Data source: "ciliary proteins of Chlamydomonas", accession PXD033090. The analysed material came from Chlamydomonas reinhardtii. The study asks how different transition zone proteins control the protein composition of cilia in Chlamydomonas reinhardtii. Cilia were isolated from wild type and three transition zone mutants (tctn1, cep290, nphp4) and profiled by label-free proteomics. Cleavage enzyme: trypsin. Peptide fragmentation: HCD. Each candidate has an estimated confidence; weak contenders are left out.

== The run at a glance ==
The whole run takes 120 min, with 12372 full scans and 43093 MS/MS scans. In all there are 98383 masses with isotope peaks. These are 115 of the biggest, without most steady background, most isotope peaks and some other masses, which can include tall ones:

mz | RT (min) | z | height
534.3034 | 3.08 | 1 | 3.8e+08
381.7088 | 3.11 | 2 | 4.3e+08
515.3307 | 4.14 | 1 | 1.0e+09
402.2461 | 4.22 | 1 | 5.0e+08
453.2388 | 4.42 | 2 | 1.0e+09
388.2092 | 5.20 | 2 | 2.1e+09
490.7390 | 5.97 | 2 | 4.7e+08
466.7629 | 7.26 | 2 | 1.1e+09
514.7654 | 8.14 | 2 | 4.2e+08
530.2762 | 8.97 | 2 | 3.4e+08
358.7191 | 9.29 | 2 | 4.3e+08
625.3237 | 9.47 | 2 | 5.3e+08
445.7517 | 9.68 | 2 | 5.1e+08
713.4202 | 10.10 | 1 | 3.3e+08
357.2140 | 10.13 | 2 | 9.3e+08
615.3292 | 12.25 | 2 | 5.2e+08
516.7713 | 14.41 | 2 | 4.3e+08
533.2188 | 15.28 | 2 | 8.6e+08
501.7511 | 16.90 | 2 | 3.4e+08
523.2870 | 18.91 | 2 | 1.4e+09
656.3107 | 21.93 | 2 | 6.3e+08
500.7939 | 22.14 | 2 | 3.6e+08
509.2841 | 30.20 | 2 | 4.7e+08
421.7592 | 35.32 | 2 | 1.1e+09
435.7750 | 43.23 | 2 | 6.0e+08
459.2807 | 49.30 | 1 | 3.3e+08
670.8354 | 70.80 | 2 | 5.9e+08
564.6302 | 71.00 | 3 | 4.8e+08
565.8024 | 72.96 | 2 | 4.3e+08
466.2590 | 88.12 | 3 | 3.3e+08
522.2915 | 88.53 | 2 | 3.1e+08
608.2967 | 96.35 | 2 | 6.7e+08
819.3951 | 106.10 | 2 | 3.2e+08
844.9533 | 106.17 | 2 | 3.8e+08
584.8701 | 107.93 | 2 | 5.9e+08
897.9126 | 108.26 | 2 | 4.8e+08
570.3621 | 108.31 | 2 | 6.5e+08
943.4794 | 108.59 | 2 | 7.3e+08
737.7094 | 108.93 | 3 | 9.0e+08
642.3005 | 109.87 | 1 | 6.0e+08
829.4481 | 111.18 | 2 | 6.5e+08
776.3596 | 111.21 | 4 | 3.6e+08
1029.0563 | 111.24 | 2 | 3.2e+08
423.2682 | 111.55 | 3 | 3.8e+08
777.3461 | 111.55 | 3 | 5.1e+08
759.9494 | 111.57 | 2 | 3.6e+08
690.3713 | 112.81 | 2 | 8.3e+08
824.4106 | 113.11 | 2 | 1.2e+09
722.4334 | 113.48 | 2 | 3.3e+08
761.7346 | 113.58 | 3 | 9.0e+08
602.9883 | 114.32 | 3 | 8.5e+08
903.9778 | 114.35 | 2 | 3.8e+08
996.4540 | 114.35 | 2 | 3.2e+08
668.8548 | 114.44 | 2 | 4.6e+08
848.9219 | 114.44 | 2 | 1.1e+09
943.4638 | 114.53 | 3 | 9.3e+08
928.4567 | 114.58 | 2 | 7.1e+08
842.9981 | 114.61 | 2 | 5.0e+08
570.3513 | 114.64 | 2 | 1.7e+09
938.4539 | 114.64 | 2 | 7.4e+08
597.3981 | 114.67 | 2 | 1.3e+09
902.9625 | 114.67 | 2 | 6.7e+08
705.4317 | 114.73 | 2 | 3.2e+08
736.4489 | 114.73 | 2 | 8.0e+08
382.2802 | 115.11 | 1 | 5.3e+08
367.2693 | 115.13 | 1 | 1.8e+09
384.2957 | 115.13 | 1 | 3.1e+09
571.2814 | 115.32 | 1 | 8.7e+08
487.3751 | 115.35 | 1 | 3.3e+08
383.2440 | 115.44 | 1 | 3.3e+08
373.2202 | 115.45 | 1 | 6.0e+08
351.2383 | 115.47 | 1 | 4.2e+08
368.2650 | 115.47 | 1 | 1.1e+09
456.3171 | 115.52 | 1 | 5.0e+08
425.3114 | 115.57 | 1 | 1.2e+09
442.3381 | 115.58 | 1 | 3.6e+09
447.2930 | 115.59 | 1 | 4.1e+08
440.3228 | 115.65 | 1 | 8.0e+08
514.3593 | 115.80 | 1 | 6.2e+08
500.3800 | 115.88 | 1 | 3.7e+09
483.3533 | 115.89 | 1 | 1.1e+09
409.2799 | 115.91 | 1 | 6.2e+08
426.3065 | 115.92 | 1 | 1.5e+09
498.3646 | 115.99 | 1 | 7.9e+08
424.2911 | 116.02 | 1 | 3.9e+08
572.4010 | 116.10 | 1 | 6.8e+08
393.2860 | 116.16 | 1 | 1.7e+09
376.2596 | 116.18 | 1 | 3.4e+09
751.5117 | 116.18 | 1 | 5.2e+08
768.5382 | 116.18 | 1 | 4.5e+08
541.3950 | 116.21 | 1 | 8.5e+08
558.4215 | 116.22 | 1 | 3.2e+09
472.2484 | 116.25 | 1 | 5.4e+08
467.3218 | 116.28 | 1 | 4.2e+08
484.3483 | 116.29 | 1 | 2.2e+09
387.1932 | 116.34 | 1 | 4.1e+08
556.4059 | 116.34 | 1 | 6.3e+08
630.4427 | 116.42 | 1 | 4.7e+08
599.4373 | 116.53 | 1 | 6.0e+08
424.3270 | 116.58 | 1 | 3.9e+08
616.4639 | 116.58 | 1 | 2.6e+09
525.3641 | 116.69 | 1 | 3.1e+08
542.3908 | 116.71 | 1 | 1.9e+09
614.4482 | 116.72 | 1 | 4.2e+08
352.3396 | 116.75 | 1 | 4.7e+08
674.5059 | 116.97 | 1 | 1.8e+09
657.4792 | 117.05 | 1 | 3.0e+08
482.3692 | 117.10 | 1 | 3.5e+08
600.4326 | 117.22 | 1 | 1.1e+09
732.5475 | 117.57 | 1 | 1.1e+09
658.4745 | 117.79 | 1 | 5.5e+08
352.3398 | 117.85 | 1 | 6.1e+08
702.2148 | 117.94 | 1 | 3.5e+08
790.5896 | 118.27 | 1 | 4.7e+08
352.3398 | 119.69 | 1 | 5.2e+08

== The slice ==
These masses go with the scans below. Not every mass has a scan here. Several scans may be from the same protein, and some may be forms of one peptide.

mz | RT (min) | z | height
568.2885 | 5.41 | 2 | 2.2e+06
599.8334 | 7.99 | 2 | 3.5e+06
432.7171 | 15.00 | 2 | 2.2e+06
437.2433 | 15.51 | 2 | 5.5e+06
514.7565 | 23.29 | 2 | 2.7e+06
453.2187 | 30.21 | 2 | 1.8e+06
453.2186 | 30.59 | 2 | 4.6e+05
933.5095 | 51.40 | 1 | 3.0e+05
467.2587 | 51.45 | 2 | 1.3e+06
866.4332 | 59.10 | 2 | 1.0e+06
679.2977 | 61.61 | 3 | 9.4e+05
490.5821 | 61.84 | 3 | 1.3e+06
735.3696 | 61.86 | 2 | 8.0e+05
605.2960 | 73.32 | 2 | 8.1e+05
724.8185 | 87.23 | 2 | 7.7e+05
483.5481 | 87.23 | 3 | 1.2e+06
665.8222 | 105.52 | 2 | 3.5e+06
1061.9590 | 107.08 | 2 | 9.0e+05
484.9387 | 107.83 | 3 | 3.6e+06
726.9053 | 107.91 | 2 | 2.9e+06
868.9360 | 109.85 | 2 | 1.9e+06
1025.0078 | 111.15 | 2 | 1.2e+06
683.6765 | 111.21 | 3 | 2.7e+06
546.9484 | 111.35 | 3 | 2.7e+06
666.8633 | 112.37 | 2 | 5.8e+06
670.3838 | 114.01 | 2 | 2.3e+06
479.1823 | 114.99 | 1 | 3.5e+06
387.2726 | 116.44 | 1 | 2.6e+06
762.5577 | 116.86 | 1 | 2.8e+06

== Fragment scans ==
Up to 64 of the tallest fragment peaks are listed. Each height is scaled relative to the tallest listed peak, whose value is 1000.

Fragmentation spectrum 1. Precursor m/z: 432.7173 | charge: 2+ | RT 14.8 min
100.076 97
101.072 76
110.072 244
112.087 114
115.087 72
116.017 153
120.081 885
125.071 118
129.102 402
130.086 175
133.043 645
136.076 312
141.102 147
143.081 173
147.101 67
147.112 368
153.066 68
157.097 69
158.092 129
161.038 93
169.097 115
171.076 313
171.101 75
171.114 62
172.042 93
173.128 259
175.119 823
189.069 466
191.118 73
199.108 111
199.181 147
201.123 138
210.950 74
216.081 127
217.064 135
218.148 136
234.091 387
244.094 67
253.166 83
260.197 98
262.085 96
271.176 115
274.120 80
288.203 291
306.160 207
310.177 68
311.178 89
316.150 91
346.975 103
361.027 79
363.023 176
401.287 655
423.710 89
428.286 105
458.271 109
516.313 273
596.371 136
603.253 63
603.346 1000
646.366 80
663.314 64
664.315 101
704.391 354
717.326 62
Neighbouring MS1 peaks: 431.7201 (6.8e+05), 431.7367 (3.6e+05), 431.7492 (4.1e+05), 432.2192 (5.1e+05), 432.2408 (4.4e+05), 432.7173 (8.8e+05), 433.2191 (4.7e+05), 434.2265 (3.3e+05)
Top candidate: C(cam)TSDLLR
Confidence: 99%
Fragment matches: y1+ +R (175.119) | y2+ +L (288.203) | y3+ +L (401.287) | y4+ +D (516.313) | y5+ +S (603.346) | y6+ +T (704.391) | b2+ +C(cam)T (262.085) | y1-NH3+ (158.092) | y2-NH3+ (271.176) | a1+ (133.043) | a2+ (234.091) | p-H2O++ (423.710) | internal SDL (316.150) | R-NH3 immonium (112.087)

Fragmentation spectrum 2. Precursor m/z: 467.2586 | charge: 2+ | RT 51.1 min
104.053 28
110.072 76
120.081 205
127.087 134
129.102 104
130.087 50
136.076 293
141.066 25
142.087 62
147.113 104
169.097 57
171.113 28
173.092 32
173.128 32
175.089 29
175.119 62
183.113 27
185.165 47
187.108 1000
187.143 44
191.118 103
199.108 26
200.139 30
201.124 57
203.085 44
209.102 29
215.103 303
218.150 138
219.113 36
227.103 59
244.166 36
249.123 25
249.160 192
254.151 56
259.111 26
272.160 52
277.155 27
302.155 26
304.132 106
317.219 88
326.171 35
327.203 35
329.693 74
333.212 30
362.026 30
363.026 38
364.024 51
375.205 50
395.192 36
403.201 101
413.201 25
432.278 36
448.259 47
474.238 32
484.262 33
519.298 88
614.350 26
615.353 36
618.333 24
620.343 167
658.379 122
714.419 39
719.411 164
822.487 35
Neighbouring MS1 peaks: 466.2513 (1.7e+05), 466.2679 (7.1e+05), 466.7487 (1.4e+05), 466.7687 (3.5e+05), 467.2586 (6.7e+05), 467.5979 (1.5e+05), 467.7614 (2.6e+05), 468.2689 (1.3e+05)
Top candidate: DVVTAMVAK
Confidence: 99%
Fragment matches: y1+ +K (147.113) | y2+ +A (218.150) | y3+ +V (317.219) | y4+ +M (448.259) | y5+ +A (519.298) | y6+ +T (620.343) | y7+ +V (719.411) | b2+ +DV (215.103) | y1-H2O+ (129.102) | y1-NH3+ (130.087) | y2-H2O+ (200.139) | y2-NH3+ (201.124) | a2+ (187.108) | internal VA (171.113) | internal TA (173.092) | internal AM-CO (175.089) | internal AM (203.085) | internal VTA-H2O (254.151) | internal VTA (272.160) | internal AMV (302.155) | internal TAM (304.132) | internal VTAM (403.201) | M immonium (104.053)

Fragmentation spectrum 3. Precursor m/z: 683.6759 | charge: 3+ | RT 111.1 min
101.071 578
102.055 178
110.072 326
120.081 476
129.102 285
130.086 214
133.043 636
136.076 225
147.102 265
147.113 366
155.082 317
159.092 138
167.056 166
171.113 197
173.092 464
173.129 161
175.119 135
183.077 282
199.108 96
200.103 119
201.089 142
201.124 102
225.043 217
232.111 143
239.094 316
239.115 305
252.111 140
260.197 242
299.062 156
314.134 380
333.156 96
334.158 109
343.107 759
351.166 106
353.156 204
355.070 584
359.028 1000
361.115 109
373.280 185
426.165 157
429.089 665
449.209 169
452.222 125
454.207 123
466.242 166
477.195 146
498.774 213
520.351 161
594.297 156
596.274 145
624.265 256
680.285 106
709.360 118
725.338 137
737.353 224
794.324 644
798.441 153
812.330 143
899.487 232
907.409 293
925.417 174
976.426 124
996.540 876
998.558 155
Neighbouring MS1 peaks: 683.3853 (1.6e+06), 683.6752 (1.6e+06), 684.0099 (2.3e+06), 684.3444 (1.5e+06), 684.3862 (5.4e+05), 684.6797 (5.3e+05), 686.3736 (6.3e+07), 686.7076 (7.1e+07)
Top candidate: EAC(cam)VTHNLQPTDYFLLK
Confidence: 99%
Fragment matches: y1+ +K (147.113) | y2+ +L (260.197) | y3+ +L (373.280) | y4+ +F (520.351) | y6+ +DY (798.441) | y7+ +T (899.487) | y8+ +P (996.540) | y8++ (498.774) | b2+ +EA (201.089) | b3+ +C(cam) (361.115) | b7+ (812.330) | b8+ +L (925.417) | y1-H2O+ (129.102) | y1-NH3+ (130.086) | b2-H2O+ (183.077) | b3-H2O+ (343.107) | b6-H2O+ (680.285) | b7-H2O+ (794.324) | b8-H2O+ (907.409) | b8-H2O++ (454.207) | a1+ (102.055) | a2+ (173.092) | internal PT-CO (171.113) | internal VT-CO (173.129) | internal PT (199.108) | internal VT (201.124) | internal TH (239.115) | internal HN (252.111) | internal PTD (314.134) | internal THN (353.156) | internal DYF (426.165) | internal VTHN (452.222) | internal THNL (466.242) | internal PTDY (477.195) | internal PTDYF (624.265) | internal PTDYFL (737.353) | Q immonium (101.071) | H immonium (110.072) | F immonium (120.081) | C(cam) immonium (133.043) | Y immonium (136.076)

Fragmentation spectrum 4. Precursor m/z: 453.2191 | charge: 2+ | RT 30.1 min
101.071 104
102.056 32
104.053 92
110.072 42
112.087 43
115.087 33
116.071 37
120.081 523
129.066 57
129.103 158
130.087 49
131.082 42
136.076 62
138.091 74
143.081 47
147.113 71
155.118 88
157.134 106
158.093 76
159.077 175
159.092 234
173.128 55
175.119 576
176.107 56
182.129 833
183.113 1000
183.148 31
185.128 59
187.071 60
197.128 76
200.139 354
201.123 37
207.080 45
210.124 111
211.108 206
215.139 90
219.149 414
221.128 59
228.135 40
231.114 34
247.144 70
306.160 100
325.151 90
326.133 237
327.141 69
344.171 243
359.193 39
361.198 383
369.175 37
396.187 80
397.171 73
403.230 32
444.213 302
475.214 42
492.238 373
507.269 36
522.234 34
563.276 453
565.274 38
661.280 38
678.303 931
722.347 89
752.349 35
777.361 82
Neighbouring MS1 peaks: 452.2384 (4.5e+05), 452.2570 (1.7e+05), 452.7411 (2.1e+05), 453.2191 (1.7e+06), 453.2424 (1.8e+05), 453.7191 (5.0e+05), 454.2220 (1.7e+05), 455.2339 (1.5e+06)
Top candidate: QVDAMWR
Confidence: 99%
Fragment matches: y1+ +R (175.119) | y2+ +W (361.198) | y3+ +M (492.238) | y4+ +A (563.276) | y5+ +D (678.303) | b2+ +QV (228.135) | y1-NH3+ (158.093) | y2-NH3+ (344.171) | y3-NH3+ (475.214) | y5-NH3+ (661.280) | b2-H2O+ (210.124) | b2-NH3+ (211.108) | b3-H2O+ (325.151) | b3-NH3+ (326.133) | b4-H2O+ (396.187) | b4-NH3+ (397.171) | a1+ (101.071) | a2+ (200.139) | p-H2O++ (444.213) | internal DA-CO (159.077) | internal DA (187.071) | M immonium (104.053) | R-NH3 immonium (112.087) | W immonium (159.092)

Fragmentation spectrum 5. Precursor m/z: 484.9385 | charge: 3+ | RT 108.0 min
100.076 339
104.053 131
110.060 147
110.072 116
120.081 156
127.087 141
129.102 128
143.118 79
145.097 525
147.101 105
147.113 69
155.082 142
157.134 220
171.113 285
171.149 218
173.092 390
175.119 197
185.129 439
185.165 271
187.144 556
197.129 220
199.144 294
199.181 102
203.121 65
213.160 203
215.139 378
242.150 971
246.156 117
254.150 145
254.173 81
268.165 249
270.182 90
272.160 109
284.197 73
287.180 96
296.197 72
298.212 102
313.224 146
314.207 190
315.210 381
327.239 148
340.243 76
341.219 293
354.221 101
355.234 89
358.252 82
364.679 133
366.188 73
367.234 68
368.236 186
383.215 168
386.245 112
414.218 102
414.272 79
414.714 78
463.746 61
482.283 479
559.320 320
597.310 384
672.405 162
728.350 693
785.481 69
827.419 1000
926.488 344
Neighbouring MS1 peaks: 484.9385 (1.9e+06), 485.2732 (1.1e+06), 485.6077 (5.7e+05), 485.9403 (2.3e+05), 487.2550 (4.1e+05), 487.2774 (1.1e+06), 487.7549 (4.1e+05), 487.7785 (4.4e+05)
Top candidate: ATLGALVVMDVHAR
Confidence: 99%
Fragment matches: y1+ +R (175.119) | y2+ +A (246.156) | y3+ +H (383.215) | y4+ +V (482.283) | y5+ +D (597.310) | y6+ +M (728.350) | y6++ (364.679) | y7+ +V (827.419) | y7++ (414.218) | y8+ +V (926.488) | y8++ (463.746) | b2+ +AT (173.092) | y3-NH3+ (366.188) | b2-H2O+ (155.082) | b3-H2O+ (268.165) | a2+ (145.097) | internal LGA (242.150) | internal TLG-H2O (254.150) | internal TLG (272.160) | internal ALV (284.197) | internal GALV (341.219) | internal LGAL (355.234) | M immonium (104.053) | H immonium (110.072)

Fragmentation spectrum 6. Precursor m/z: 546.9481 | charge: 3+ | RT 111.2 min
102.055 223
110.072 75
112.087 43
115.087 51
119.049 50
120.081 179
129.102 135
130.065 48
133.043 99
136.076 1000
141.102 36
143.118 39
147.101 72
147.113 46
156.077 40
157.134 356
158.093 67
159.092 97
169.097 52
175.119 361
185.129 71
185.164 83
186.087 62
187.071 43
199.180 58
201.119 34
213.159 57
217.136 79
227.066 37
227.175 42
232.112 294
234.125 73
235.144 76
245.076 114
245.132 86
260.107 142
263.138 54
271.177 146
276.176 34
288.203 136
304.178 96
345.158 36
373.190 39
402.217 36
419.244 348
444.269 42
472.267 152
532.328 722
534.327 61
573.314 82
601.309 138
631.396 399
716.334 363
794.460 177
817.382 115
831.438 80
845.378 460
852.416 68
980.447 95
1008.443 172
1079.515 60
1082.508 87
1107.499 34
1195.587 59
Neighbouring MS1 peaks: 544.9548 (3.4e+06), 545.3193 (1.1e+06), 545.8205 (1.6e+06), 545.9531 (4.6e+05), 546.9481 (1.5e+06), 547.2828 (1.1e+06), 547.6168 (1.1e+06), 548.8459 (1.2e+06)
Top candidate: RFPAEDEYVLMLR
Confidence: 99%
Fragment matches: y1+ +R (175.119) | y2+ +L (288.203) | y3+ +M (419.244) | y4+ +L (532.328) | y5+ +V (631.396) | y6+ +Y (794.460) | b2+ +RF (304.178) | b3++ +P (201.119) | b4+ +A (472.267) | b5+ +E (601.309) | b6+ +D (716.334) | b7+ +E (845.378) | b8+ +Y (1008.443) | y1-NH3+ (158.093) | y2-NH3+ (271.177) | y3-NH3+ (402.217) | a4+ (444.269) | a5+ (573.314) | a7+ (817.382) | a8+ (980.447) | internal PA-CO (141.102) | internal PA (169.097) | internal VL-CO (185.164) | internal VL (213.159) | internal LM-CO (217.136) | internal ED-H2O (227.066) | internal YV-CO (235.144) | internal ED (245.076) | internal LM (245.132) | internal YV (263.138) | E immonium (102.055) | R-NH3 immonium (112.087) | F immonium (120.081) | Y immonium (136.076)

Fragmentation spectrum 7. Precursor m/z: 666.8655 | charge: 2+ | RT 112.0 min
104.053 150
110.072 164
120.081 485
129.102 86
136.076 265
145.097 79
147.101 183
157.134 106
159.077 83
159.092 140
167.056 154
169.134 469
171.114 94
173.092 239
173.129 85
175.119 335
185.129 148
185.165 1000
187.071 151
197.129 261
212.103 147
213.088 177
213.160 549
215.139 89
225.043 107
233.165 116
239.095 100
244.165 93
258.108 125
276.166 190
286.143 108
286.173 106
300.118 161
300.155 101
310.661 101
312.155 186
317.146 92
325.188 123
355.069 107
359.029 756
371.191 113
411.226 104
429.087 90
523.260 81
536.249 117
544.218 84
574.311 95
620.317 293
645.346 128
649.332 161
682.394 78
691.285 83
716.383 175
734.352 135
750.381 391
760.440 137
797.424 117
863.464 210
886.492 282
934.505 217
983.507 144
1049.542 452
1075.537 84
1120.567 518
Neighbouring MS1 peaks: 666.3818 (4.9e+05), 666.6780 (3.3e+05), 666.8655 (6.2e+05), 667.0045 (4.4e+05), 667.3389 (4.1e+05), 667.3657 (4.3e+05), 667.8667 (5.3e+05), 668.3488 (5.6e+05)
Top candidate: VLADALTIMETR
Confidence: 99%
Fragment matches: y1+ +R (175.119) | y2+ +T (276.166) | y4+ +ME (536.249) | y5+ +I (649.332) | y6+ +T (750.381) | y7+ +L (863.464) | y8+ +A (934.505) | y10+ +AD (1120.567) | b2+ +VL (213.160) | a2+ (185.165) | internal ADA (258.108) | internal ALT (286.173) | internal LAD (300.155) | internal LADA (371.191) | M immonium (104.053)

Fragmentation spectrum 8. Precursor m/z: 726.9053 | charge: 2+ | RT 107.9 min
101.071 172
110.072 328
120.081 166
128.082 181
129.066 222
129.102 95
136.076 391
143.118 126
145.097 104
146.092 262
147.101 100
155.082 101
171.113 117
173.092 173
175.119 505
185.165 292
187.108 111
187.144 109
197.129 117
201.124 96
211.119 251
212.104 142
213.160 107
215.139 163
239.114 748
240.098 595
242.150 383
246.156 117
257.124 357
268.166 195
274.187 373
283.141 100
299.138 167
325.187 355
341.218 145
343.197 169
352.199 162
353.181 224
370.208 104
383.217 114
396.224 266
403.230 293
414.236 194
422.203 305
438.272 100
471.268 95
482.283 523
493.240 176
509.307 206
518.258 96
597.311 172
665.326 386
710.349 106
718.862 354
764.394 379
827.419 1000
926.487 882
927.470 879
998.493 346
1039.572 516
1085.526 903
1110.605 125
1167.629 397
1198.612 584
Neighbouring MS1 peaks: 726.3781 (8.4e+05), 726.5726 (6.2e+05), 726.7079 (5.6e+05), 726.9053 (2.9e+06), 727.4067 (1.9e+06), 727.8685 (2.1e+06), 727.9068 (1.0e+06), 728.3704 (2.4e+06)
Same neutral mass as scan 5, at another charge and at about the same time. Recurring here: scan 5's b2+, y1+, y2+, y3+, y4+, y5+, y7+ and y8+.
Top candidate: ATLGALVVMDVHAR
Confidence: 99%
Fragment matches: y1+ +R (175.119) | y2+ +A (246.156) | y3+ +H (383.217) | y4+ +V (482.283) | y5+ +D (597.311) | y7+ +VM (827.419) | y8+ +V (926.487) | y9+ +L (1039.572) | y10+ +A (1110.605) | y11+ +G (1167.629) | b2+ +AT (173.092) | b4+ +LG (343.197) | b5+ +A (414.236) | b2-H2O+ (155.082) | b3-H2O+ (268.166) | b4-H2O+ (325.187) | b5-H2O+ (396.224) | b6-H2O+ (509.307) | a2+ (145.097) | internal LGA (242.150) | internal GALV (341.218) | H immonium (110.072)

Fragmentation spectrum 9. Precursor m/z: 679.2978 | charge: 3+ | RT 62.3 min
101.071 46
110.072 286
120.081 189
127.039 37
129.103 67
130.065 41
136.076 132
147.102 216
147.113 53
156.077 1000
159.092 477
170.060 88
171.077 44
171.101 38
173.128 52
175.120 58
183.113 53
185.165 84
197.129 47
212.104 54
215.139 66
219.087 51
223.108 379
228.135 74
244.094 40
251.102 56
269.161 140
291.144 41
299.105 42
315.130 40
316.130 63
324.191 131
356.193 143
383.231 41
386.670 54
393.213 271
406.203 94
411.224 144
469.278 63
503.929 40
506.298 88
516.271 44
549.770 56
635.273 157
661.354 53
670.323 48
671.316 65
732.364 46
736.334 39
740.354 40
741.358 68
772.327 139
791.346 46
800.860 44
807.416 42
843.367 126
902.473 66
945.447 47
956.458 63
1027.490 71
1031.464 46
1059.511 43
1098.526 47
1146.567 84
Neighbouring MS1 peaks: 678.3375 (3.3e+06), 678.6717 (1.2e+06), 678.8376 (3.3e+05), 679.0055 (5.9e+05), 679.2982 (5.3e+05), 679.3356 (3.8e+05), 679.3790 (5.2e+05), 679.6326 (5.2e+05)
Top candidate: SYWEENEAALAHGGDSSGR
Confidence: 99%
Fragment matches: y1+ +R (175.120) | y4+ +SSG (406.203) | y7+ +GGD (635.273) | y8+ +H (772.327) | y8++ (386.670) | y9+ +A (843.367) | y10+ +L (956.458) | y11+ +A (1027.490) | y12+ +A (1098.526) | y12++ (549.770) | y14++ +NE (671.316) | b2+ +SY (251.102) | y16-H2O++ (791.346) | a2+ (223.108) | internal NEA (315.130) | H immonium (110.072) | Y immonium (136.076) | W immonium (159.092)

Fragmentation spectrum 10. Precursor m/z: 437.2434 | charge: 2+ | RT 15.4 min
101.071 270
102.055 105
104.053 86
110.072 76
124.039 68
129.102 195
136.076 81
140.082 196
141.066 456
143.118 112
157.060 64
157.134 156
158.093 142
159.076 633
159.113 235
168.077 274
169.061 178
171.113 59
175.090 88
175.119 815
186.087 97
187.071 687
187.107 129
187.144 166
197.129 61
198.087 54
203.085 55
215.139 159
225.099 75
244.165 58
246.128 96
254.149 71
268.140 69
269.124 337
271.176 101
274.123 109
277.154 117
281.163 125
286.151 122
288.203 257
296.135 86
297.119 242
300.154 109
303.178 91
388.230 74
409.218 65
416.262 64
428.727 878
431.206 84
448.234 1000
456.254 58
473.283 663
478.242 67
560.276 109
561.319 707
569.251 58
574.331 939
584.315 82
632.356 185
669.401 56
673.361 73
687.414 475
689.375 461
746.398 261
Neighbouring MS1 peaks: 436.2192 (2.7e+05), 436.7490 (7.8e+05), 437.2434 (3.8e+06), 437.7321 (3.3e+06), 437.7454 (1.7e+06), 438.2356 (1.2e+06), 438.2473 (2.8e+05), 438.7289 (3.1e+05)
Top candidate: GELTGLQR
Confidence: 95%
Fragment matches: y1+ +R (175.119) | y2+ +Q (303.178) | y3+ +L (416.262) | y4+ +G (473.283) | y5+ +T (574.331) | y6+ +L (687.414) | b2+ +GE (187.071) | b3+ +L (300.154) | y1-NH3+ (158.093) | y2-NH3+ (286.151) | y4-NH3+ (456.254) | y6-H2O+ (669.401) | b2-H2O+ (169.061) | a2+ (159.076) | p-NH3++ (428.727) | internal GL-CO (143.118) | internal GL (171.113) | internal LT-CO (187.144) | internal LT-H2O (197.129) | internal LT (215.139) | Q immonium (101.071) | E immonium (102.055)
Probably mixed in: QGGALC(cam)IR (2+), giving b2+ (186.087) | y2+ (288.203) | y3+ (448.234) | y4+ (561.319) | y5+ (632.356) | y6+ (689.375) | y7+ (746.398)

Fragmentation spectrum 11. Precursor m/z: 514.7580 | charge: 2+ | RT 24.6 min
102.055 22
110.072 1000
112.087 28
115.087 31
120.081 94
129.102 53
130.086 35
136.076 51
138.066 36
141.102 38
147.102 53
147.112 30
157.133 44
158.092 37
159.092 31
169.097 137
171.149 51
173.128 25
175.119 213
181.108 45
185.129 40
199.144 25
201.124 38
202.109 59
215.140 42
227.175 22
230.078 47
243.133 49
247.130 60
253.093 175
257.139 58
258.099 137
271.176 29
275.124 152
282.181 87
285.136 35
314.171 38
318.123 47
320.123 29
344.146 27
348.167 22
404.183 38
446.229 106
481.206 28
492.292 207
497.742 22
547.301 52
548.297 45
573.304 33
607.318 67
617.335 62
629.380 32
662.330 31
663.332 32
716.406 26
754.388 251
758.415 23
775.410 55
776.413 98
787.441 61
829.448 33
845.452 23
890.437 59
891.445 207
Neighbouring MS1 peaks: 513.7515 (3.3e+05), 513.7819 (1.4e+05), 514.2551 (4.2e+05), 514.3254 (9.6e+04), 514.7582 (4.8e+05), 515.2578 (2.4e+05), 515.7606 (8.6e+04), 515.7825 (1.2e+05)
Top candidate: HHFDGFLR
Confidence: 99%
Fragment matches: y1+ +R (175.119) | y4+ +GFL (492.292) | y5+ +D (607.318) | y6+ +F (754.388) | y7+ +H (891.445) | y7++ (446.229) | b2+ +HH (275.124) | y1-NH3+ (158.092) | y2-NH3+ (271.176) | b3-H2O+ (404.183) | a2+ (247.130) | internal HF-CO (257.139) | internal HF (285.136) | internal FDG (320.123) | H immonium (110.072) | R-NH3 immonium (112.087) | F immonium (120.081)
Probably mixed in: HDLDLVC(cam)R (2+), giving b2+ (253.093) | b4+ (481.206) | y4+ (547.301) | y5+ (662.330) | y6+ (775.410) | y7+ (890.437)

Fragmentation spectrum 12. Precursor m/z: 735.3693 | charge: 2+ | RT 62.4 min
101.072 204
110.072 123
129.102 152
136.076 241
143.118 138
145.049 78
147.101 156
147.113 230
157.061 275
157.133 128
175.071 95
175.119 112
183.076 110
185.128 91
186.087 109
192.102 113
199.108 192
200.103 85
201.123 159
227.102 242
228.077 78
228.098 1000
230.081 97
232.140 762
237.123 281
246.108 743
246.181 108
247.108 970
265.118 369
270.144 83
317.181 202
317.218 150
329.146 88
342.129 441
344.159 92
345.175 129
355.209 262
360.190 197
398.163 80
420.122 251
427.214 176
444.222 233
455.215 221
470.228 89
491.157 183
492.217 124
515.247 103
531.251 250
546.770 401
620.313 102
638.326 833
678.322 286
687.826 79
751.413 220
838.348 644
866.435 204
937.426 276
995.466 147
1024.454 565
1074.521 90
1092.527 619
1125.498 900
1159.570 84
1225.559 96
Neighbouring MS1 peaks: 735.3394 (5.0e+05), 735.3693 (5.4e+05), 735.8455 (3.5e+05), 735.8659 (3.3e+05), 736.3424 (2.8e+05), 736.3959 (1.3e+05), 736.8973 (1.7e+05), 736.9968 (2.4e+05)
Top candidate: YTLPEDIPADHAK
Confidence: 99%
Fragment matches: y1+ +K (147.113) | y3+ +HA (355.209) | y4+ +D (470.228) | y6+ +PA (638.326) | y7+ +I (751.413) | y8+ +D (866.435) | y9+ +E (995.466) | y10+ +P (1092.527) | y10++ (546.770) | b2+ +YT (265.118) | y1-H2O+ (129.102) | y2-NH3+ (201.123) | y6-H2O+ (620.313) | y10-H2O+ (1074.521) | b2-H2O+ (247.108) | b3-H2O+ (360.190) | a2+ (237.123) | internal PED (342.129) | internal LPED (455.215) | internal PADHA (492.217) | H immonium (110.072) | Y immonium (136.076)

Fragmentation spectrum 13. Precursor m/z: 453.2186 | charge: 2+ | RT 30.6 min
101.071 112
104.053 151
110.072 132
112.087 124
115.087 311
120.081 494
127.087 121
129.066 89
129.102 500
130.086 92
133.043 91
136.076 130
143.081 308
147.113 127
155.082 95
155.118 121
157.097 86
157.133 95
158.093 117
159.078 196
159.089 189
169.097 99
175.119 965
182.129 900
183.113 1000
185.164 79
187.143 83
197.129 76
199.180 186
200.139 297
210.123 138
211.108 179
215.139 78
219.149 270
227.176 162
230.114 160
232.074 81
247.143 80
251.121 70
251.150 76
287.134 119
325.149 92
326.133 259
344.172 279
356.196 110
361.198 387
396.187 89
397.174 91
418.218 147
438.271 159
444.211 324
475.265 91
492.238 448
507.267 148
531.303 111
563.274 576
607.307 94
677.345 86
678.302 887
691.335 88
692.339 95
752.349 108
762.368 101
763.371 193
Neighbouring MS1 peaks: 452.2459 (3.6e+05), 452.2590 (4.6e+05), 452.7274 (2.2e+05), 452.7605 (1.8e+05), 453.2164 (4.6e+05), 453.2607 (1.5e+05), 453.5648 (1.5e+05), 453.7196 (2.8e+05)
The same precursor as scan 4. Recurring here: that scan's y1+, y2+, y3+, y4+ and y5+.
Top candidate: QVDAMWR
Confidence: 99%
Fragment matches: y1+ +R (175.119) | y2+ +W (361.198) | y3+ +M (492.238) | y4+ +A (563.274) | y5+ +D (678.302) | y1-NH3+ (158.093) | y2-NH3+ (344.172) | b2-H2O+ (210.123) | b2-NH3+ (211.108) | b3-H2O+ (325.149) | b3-NH3+ (326.133) | b4-H2O+ (396.187) | b4-NH3+ (397.174) | a1+ (101.071) | a2+ (200.139) | p-H2O++ (444.211) | M immonium (104.053) | R-NH3 immonium (112.087) | W immonium (159.089)

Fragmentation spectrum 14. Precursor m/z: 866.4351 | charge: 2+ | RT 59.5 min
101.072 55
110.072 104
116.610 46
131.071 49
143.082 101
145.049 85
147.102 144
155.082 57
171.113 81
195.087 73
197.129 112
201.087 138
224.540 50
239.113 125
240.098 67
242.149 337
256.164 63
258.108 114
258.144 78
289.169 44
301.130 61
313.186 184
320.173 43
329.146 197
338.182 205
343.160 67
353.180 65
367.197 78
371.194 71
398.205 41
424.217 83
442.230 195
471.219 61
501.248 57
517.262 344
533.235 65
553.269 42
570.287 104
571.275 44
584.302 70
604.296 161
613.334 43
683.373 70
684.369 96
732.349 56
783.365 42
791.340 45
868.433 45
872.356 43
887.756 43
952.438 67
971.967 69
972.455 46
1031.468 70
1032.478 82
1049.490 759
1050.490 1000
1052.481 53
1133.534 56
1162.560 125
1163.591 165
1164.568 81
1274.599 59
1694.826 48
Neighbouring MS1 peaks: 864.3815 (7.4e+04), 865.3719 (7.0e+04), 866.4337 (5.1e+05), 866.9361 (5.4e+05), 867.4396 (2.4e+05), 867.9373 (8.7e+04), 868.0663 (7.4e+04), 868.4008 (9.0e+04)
Top candidate: AAVAEQLPGYQSPSGEK
Confidence: 99%
Fragment matches: y5+ (517.262) | y6+ +S (604.296) | y7+ +Q (732.349) | y9+ +GY (952.438) | y10+ +P (1049.490) | y11+ +L (1162.560) | b2+ +AA (143.082) | b3+ +V (242.149) | b4+ +A (313.186) | b5+ +E (442.230) | b6+ +Q (570.287) | b7+ +L (683.373) | y2-H2O+ (258.144) | y10-H2O+ (1031.468) | b5-H2O+ (424.217) | b6-NH3+ (553.269) | internal AEQ (329.146) | internal EQL-H2O (353.180) | internal EQL (371.194) | internal PGYQS (533.235) | Q immonium (101.072) | y10-H2O+ isotope (1032.478) | y10+ isotope (1050.490)

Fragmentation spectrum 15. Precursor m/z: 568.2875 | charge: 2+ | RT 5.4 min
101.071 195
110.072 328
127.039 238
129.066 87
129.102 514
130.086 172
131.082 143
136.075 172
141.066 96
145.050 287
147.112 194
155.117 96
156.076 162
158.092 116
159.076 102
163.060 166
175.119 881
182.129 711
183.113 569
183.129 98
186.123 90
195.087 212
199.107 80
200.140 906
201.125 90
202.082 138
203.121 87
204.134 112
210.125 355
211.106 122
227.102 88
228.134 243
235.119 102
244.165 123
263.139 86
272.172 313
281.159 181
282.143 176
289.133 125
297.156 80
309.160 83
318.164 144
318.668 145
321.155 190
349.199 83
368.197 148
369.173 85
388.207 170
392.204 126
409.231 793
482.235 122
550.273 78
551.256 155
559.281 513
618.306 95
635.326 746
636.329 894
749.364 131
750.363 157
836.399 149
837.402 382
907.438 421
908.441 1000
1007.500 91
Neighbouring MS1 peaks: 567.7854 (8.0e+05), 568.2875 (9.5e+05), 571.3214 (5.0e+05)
Top candidate: QVASNPEPHR picked at isotope +1
Confidence: 99%
Fragment matches: y1+ +R (175.119) | y3+ +PH (409.231) | y5+ +PE (635.326) | y5++ (318.164) | y6+ +N (749.364) | y7+ +S (836.399) | y8+ +A (907.438) | b2+ +QV (228.134) | y1-NH3+ (158.092) | y3-NH3+ (392.204) | y5-NH3+ (618.306) | y5-H2O++ (309.160) | b2-H2O+ (210.125) | b2-NH3+ (211.106) | b3-H2O+ (281.159) | b3-NH3+ (282.143) | b4-H2O+ (368.197) | b4-NH3+ (369.173) | b5-H2O+ (482.235) | a1+ (101.071) | a2+ (200.140) | internal AS-CO (131.082) | internal AS-H2O (141.066) | internal AS (159.076) | internal PE-CO (199.107) | internal SN (202.082) | internal PE (227.102) | internal PH (235.119) | H immonium (110.072) | y5++ isotope (318.668) | y5+ isotope (636.329) | y6+ isotope (750.363) | y7+ isotope (837.402) | y8+ isotope (908.441)

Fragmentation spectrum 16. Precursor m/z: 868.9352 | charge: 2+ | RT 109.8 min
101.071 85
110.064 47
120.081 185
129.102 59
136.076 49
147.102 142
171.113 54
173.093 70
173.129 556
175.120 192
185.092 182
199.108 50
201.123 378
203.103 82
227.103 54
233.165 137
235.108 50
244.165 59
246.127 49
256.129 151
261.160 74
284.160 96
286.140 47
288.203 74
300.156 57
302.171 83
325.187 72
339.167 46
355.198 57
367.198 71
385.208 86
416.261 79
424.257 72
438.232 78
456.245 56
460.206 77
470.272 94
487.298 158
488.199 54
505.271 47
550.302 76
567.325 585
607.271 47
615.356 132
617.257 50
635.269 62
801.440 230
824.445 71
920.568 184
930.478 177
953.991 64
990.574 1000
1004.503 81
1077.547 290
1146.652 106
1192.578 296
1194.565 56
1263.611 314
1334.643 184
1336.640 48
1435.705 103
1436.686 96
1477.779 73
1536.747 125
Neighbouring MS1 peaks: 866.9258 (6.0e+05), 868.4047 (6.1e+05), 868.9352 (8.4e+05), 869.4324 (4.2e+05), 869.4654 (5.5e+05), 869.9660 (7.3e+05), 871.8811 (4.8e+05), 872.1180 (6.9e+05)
Top candidate: TVTTAADFEWQAQLR
Confidence: 99%
Fragment matches: y1+ +R (175.120) | y2+ +L (288.203) | y3+ +Q (416.261) | y4+ +A (487.298) | y5+ +Q (615.356) | y6+ +W (801.440) | y7+ +E (930.478) | y8+ +F (1077.547) | y9+ +D (1192.578) | y10+ +A (1263.611) | y11+ +A (1334.643) | y12+ +T (1435.705) | y13+ +T (1536.747) | b2+ +TV (201.123) | b3+ +T (302.171) | y4-NH3+ (470.272) | b3-H2O+ (284.160) | b4-H2O+ (385.208) | b5-H2O+ (456.245) | a2+ (173.129) | internal TA (173.093) | internal TT-H2O (185.092) | internal TT (203.103) | Q immonium (101.071) | F immonium (120.081)

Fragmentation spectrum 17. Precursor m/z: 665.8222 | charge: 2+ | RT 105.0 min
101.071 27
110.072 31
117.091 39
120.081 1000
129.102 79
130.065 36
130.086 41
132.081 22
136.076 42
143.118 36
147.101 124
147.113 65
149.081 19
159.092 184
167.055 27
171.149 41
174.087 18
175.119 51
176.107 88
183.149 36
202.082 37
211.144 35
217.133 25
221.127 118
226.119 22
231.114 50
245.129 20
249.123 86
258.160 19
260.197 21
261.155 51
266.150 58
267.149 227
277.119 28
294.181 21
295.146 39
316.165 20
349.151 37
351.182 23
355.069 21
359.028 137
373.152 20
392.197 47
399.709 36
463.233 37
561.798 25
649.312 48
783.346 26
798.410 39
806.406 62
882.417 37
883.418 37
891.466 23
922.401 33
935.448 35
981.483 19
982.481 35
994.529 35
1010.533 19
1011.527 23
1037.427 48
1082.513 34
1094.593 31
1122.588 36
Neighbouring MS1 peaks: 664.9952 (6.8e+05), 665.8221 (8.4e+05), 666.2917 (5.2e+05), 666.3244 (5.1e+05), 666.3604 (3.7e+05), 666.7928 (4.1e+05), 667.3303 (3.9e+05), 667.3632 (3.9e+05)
Top candidate: FTFEGTEMQLK
Confidence: 99%
Fragment matches: y1+ +K (147.113) | y2+ +L (260.197) | y7+ (806.406) | y8+ +E (935.448) | y9+ +F (1082.513) | b2+ +FT (249.123) | y1-H2O+ (129.102) | y1-NH3+ (130.086) | b2-H2O+ (231.114) | a2+ (221.127) | Q immonium (101.071) | F immonium (120.081)
Probably mixed in: FFDSADWAMNK (2+), giving y2+ (261.155) | b2+ (295.146) | y3+ (392.197) | y4+ (463.233) | y5+ (649.312) | y8+ (922.401)

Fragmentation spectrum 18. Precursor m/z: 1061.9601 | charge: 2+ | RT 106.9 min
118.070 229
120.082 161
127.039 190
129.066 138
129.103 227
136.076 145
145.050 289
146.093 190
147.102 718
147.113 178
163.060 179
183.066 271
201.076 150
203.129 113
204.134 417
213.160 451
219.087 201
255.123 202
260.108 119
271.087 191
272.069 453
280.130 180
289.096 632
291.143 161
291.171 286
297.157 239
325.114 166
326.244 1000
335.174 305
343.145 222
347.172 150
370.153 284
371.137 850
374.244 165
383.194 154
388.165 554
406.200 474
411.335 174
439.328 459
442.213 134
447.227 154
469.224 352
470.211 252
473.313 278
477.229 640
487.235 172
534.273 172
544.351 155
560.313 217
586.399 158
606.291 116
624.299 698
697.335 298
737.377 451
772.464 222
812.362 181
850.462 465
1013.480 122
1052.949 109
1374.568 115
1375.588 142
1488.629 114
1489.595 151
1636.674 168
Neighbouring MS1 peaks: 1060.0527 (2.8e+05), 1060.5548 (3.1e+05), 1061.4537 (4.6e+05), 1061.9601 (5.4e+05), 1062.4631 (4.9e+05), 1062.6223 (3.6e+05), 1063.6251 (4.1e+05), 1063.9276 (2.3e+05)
Top candidate: QC(cam)VVFNC(cam)SDSLDYQAMGK picked at isotope +1
Confidence: 70%
Competing matches: QC(cam)VVFN(deam)C(cam)SDSLDYQAMGK - 25%
The 1 Da shift has two readings: isotope or deamidation.
Fragment matches under the best match: y1+ +K (147.113) | y2+ +G (204.134) | y3+ +M (335.174) | y5+ +QA (534.273) | y6+ +Y (697.335) | y7+ +D (812.362) | y12+ (1374.568) | y13+ +N (1488.629) | b2+ +QC(cam) (289.096) | b3+ +V (388.165) | b4+ +V (487.235) | y1-H2O+ (129.103) | b2-H2O+ (271.087) | b2-NH3+ (272.069) | b3-H2O+ (370.153) | b3-NH3+ (371.137) | b4-H2O+ (469.224) | b4-NH3+ (470.211) | p-NH3++ (1052.949) | internal AMG (260.108) | F immonium (120.082) | Y immonium (136.076)

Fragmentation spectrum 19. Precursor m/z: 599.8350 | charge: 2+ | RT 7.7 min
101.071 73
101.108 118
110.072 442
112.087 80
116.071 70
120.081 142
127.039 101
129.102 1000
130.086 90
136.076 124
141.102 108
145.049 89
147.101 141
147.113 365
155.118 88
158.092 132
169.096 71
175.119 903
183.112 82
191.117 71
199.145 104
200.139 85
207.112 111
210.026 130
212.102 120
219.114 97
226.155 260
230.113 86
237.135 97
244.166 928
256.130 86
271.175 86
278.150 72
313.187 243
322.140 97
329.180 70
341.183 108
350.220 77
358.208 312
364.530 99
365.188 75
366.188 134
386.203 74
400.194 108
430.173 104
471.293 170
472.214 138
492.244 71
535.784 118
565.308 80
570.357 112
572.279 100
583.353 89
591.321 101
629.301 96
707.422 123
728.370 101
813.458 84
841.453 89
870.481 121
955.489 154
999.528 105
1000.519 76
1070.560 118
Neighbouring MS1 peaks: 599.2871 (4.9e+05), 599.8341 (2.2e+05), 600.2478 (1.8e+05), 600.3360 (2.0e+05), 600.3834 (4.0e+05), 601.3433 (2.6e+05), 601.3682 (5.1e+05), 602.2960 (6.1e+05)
Top candidate: KAEYHVINPK
Confidence: 99%
Fragment matches: y1+ +K (147.113) | y2+ +P (244.166) | y3+ +N (358.208) | y4+ +I (471.293) | y5+ +V (570.357) | y6+ +H (707.422) | y7+ +Y (870.481) | y8+ +E (999.528) | y9+ +A (1070.560) | y9++ (535.784) | b2+ +KA (200.139) | b3+ +E (329.180) | b4+ +Y (492.244) | b5+ +H (629.301) | b6+ +V (728.370) | b7+ +I (841.453) | b8+ +N (955.489) | y1-H2O+ (129.102) | y1-NH3+ (130.086) | y2-H2O+ (226.155) | y3-NH3+ (341.183) | b2-NH3+ (183.112) | a1+ (101.108) | a7+ (813.458) | p-NH3++ (591.321) | internal NP (212.102) | internal HV (237.135) | internal HVI (350.220) | internal EYH (430.173) | H immonium (110.072) | Y immonium (136.076)

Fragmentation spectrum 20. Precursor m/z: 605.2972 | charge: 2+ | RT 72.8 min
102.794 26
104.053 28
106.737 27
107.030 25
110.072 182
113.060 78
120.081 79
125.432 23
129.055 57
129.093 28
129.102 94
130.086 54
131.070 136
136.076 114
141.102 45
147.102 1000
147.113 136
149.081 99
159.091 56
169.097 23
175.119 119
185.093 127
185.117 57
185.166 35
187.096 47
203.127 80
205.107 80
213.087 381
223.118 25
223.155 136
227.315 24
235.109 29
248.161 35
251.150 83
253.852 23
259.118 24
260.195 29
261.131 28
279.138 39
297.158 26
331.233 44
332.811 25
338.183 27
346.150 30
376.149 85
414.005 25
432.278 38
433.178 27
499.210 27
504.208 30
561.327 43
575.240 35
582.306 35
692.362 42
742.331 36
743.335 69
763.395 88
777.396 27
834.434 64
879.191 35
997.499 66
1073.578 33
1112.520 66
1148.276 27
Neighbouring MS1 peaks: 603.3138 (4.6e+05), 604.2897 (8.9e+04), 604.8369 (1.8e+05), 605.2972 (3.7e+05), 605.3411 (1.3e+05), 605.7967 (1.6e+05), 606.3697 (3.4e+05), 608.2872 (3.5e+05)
Top candidate: PDYAAMETALK
Confidence: 99%
Fragment matches: y1+ +K (147.113) | y2+ +L (260.195) | y3+ +A (331.233) | y4+ +T (432.278) | y5+ +E (561.327) | y6+ +M (692.362) | y7+ +A (763.395) | y8+ +A (834.434) | y9+ +Y (997.499) | y10+ +D (1112.520) | b2+ +PD (213.087) | b3+ +Y (376.149) | y1-H2O+ (129.102) | y1-NH3+ (130.086) | a2+ (185.093) | M immonium (104.053) | Y immonium (136.076)

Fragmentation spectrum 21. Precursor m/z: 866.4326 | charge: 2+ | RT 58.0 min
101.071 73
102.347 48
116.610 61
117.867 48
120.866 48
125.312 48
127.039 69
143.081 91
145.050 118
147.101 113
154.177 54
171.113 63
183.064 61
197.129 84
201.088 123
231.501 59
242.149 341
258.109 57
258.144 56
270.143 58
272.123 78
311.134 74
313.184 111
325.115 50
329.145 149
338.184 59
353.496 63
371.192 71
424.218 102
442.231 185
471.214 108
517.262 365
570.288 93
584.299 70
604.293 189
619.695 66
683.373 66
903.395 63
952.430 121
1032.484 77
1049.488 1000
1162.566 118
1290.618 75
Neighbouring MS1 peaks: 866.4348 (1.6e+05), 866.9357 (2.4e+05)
Same precursor as scan 14, but 2 min earlier. The peaks in common include scan 14's b5+, b6+, b7+, y5+, y6+, y9+, y10+ and y11+.
Top candidate: AAVAEQLPGYQSPSGEK
Confidence: 99%
Fragment matches: y5+ (517.262) | y6+ +S (604.293) | y9+ +GYQ (952.430) | y10+ +P (1049.488) | y11+ +L (1162.566) | y12+ +Q (1290.618) | b2+ +AA (143.081) | b3+ +V (242.149) | b4+ +A (313.184) | b5+ +E (442.231) | b6+ +Q (570.288) | b7+ +L (683.373) | y2-H2O+ (258.144) | b5-H2O+ (424.218) | internal AV (171.113) | internal AE (201.088) | internal EQ (258.109) | internal SPS (272.123) | internal AEQ-H2O (311.134) | internal AEQ (329.145) | internal EQL (371.192) | Q immonium (101.071)

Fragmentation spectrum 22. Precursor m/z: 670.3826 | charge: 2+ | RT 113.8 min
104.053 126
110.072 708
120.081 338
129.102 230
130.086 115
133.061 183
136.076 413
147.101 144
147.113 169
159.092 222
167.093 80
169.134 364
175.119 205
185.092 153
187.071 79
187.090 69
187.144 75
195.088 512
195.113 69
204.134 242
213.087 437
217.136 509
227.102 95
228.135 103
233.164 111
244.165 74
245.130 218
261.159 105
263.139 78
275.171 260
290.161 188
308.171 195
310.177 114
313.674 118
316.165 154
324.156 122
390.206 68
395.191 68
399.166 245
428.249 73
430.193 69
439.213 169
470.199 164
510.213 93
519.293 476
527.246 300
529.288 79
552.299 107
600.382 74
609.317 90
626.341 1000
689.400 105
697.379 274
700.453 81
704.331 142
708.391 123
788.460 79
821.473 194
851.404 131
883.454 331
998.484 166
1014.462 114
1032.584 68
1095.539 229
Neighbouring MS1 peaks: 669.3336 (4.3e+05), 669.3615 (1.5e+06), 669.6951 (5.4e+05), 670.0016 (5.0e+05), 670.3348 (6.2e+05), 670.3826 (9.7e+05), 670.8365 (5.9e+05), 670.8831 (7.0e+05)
Top candidate: HGLMIVGLPFAGK
Confidence: 99%
Fragment matches: y1+ +K (147.113) | y2+ +G (204.134) | y3+ +A (275.171) | y5+ +PF (519.293) | y7+ +GL (689.400) | y8+ +V (788.460) | y10+ +MI (1032.584) | b2+ +HG (195.088) | b3+ +L (308.171) | b4+ +M (439.213) | b5+ +I (552.299) | b7+ +VG (708.391) | b8+ +L (821.473) | y1-H2O+ (129.102) | y1-NH3+ (130.086) | b3-H2O+ (290.161) | a2+ (167.093) | internal PFA (316.165) | M immonium (104.053) | H immonium (110.072) | F immonium (120.081)

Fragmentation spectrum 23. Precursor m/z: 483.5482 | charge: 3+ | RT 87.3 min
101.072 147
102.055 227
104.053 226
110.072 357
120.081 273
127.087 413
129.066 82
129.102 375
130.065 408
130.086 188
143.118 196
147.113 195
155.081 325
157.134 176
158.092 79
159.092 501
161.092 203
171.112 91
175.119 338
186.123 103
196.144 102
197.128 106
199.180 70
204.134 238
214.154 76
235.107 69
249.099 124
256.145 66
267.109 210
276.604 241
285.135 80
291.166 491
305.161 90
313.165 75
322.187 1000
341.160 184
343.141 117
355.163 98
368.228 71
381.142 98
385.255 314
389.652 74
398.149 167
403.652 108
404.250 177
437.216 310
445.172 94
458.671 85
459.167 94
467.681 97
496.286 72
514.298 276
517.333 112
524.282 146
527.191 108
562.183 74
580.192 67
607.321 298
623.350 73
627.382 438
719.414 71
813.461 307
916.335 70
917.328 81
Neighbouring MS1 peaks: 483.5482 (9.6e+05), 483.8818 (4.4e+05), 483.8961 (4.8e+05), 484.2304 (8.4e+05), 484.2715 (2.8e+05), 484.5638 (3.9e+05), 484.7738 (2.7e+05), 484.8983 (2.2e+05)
Top candidate: MEHEWEGLDFR
Confidence: 99%
Fragment matches: y1+ +R (175.119) | y2+ +F (322.187) | y3+ +D (437.216) | y5+ +GL (607.321) | b3+ +MEH (398.149) | b4+ +E (527.191) | y1-NH3+ (158.092) | y2-NH3+ (305.161) | internal EWE (445.172) | E immonium (102.055) | M immonium (104.053) | H immonium (110.072) | F immonium (120.081) | W immonium (159.092)

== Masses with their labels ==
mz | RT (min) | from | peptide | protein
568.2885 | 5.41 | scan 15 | QVASNPEPHR picked at isotope +1 | AAA+ ATPase domain-containing protein (A0A2K3E2P7)
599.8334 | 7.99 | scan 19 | KAEYHVINPK | AAA+ ATPase domain-containing protein (A0A2K3E2P7)
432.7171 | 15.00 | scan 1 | C(cam)TSDLLR | AAA+ ATPase domain-containing protein (A0A2K3E2P7)
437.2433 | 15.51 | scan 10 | GELTGLQR | AAA+ ATPase domain-containing protein (A0A2K3E2P7)
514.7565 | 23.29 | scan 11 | HHFDGFLR | AAA+ ATPase domain-containing protein (A0A2K3E2P7)
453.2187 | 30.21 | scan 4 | QVDAMWR | AAA+ ATPase domain-containing protein (A0A2K3E2P7)
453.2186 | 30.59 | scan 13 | QVDAMWR | AAA+ ATPase domain-containing protein (A0A2K3E2P7)
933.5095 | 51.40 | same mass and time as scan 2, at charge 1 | DVVTAMVAK | AAA+ ATPase domain-containing protein (A0A2K3E2P7)
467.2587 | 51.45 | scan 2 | DVVTAMVAK | AAA+ ATPase domain-containing protein (A0A2K3E2P7)
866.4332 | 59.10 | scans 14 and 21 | AAVAEQLPGYQSPSGEK | AAA+ ATPase domain-containing protein (A0A2K3E2P7)
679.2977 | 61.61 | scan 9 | SYWEENEAALAHGGDSSGR | AAA+ ATPase domain-containing protein (A0A2K3E2P7)
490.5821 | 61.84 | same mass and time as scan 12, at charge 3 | YTLPEDIPADHAK | AAA+ ATPase domain-containing protein (A0A2K3E2P7)
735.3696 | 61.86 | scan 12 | YTLPEDIPADHAK | AAA+ ATPase domain-containing protein (A0A2K3E2P7)
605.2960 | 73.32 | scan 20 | PDYAAMETALK | AAA+ ATPase domain-containing protein (A0A2K3E2P7)
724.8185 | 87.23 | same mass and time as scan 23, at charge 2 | MEHEWEGLDFR | AAA+ ATPase domain-containing protein (A0A2K3E2P7)
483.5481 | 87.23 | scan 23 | MEHEWEGLDFR | AAA+ ATPase domain-containing protein (A0A2K3E2P7)
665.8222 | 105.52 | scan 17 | FTFEGTEMQLK | AAA+ ATPase domain-containing protein (A0A2K3E2P7)
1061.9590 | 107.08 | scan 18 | QC(cam)VVFNC(cam)SDSLDYQAMGK picked at isotope +1 (uncertain) | AAA+ ATPase domain-containing protein (A0A2K3E2P7)
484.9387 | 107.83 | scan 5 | ATLGALVVMDVHAR | AAA+ ATPase domain-containing protein (A0A2K3E2P7)
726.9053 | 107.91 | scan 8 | ATLGALVVMDVHAR | AAA+ ATPase domain-containing protein (A0A2K3E2P7)
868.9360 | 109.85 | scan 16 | TVTTAADFEWQAQLR | AAA+ ATPase domain-containing protein (A0A2K3E2P7)
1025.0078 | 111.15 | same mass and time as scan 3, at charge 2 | EAC(cam)VTHNLQPTDYFLLK | AAA+ ATPase domain-containing protein (A0A2K3E2P7)
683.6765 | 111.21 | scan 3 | EAC(cam)VTHNLQPTDYFLLK | AAA+ ATPase domain-containing protein (A0A2K3E2P7)
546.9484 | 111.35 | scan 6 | RFPAEDEYVLMLR | AAA+ ATPase domain-containing protein (A0A2K3E2P7)
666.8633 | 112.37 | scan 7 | VLADALTIMETR | AAA+ ATPase domain-containing protein (A0A2K3E2P7)
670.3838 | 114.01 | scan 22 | HGLMIVGLPFAGK | AAA+ ATPase domain-containing protein (A0A2K3E2P7)
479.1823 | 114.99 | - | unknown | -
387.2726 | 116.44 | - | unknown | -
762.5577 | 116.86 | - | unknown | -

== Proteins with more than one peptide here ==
- Scans 1, 2, 3, 4, 5, 6, 7, 8, 9, 10, 11, 12, 13, 14, 15, 16, 17, 18, 19, 20, 21, 22 and 23: 20 peptides of AAA+ ATPase domain-containing protein (CHLRE_02g107050v5, A0A2K3E2P7). These scans cover residues 1003-1013, 1107-1113, 1308-1314, 1321-1385, 1459-1476, 1522-1532, 1629-1641, 1675-1702, 1714-1726, 1732-1743, 1750-1759, 1788-1797 and 1978-2015 of its 4185 residues.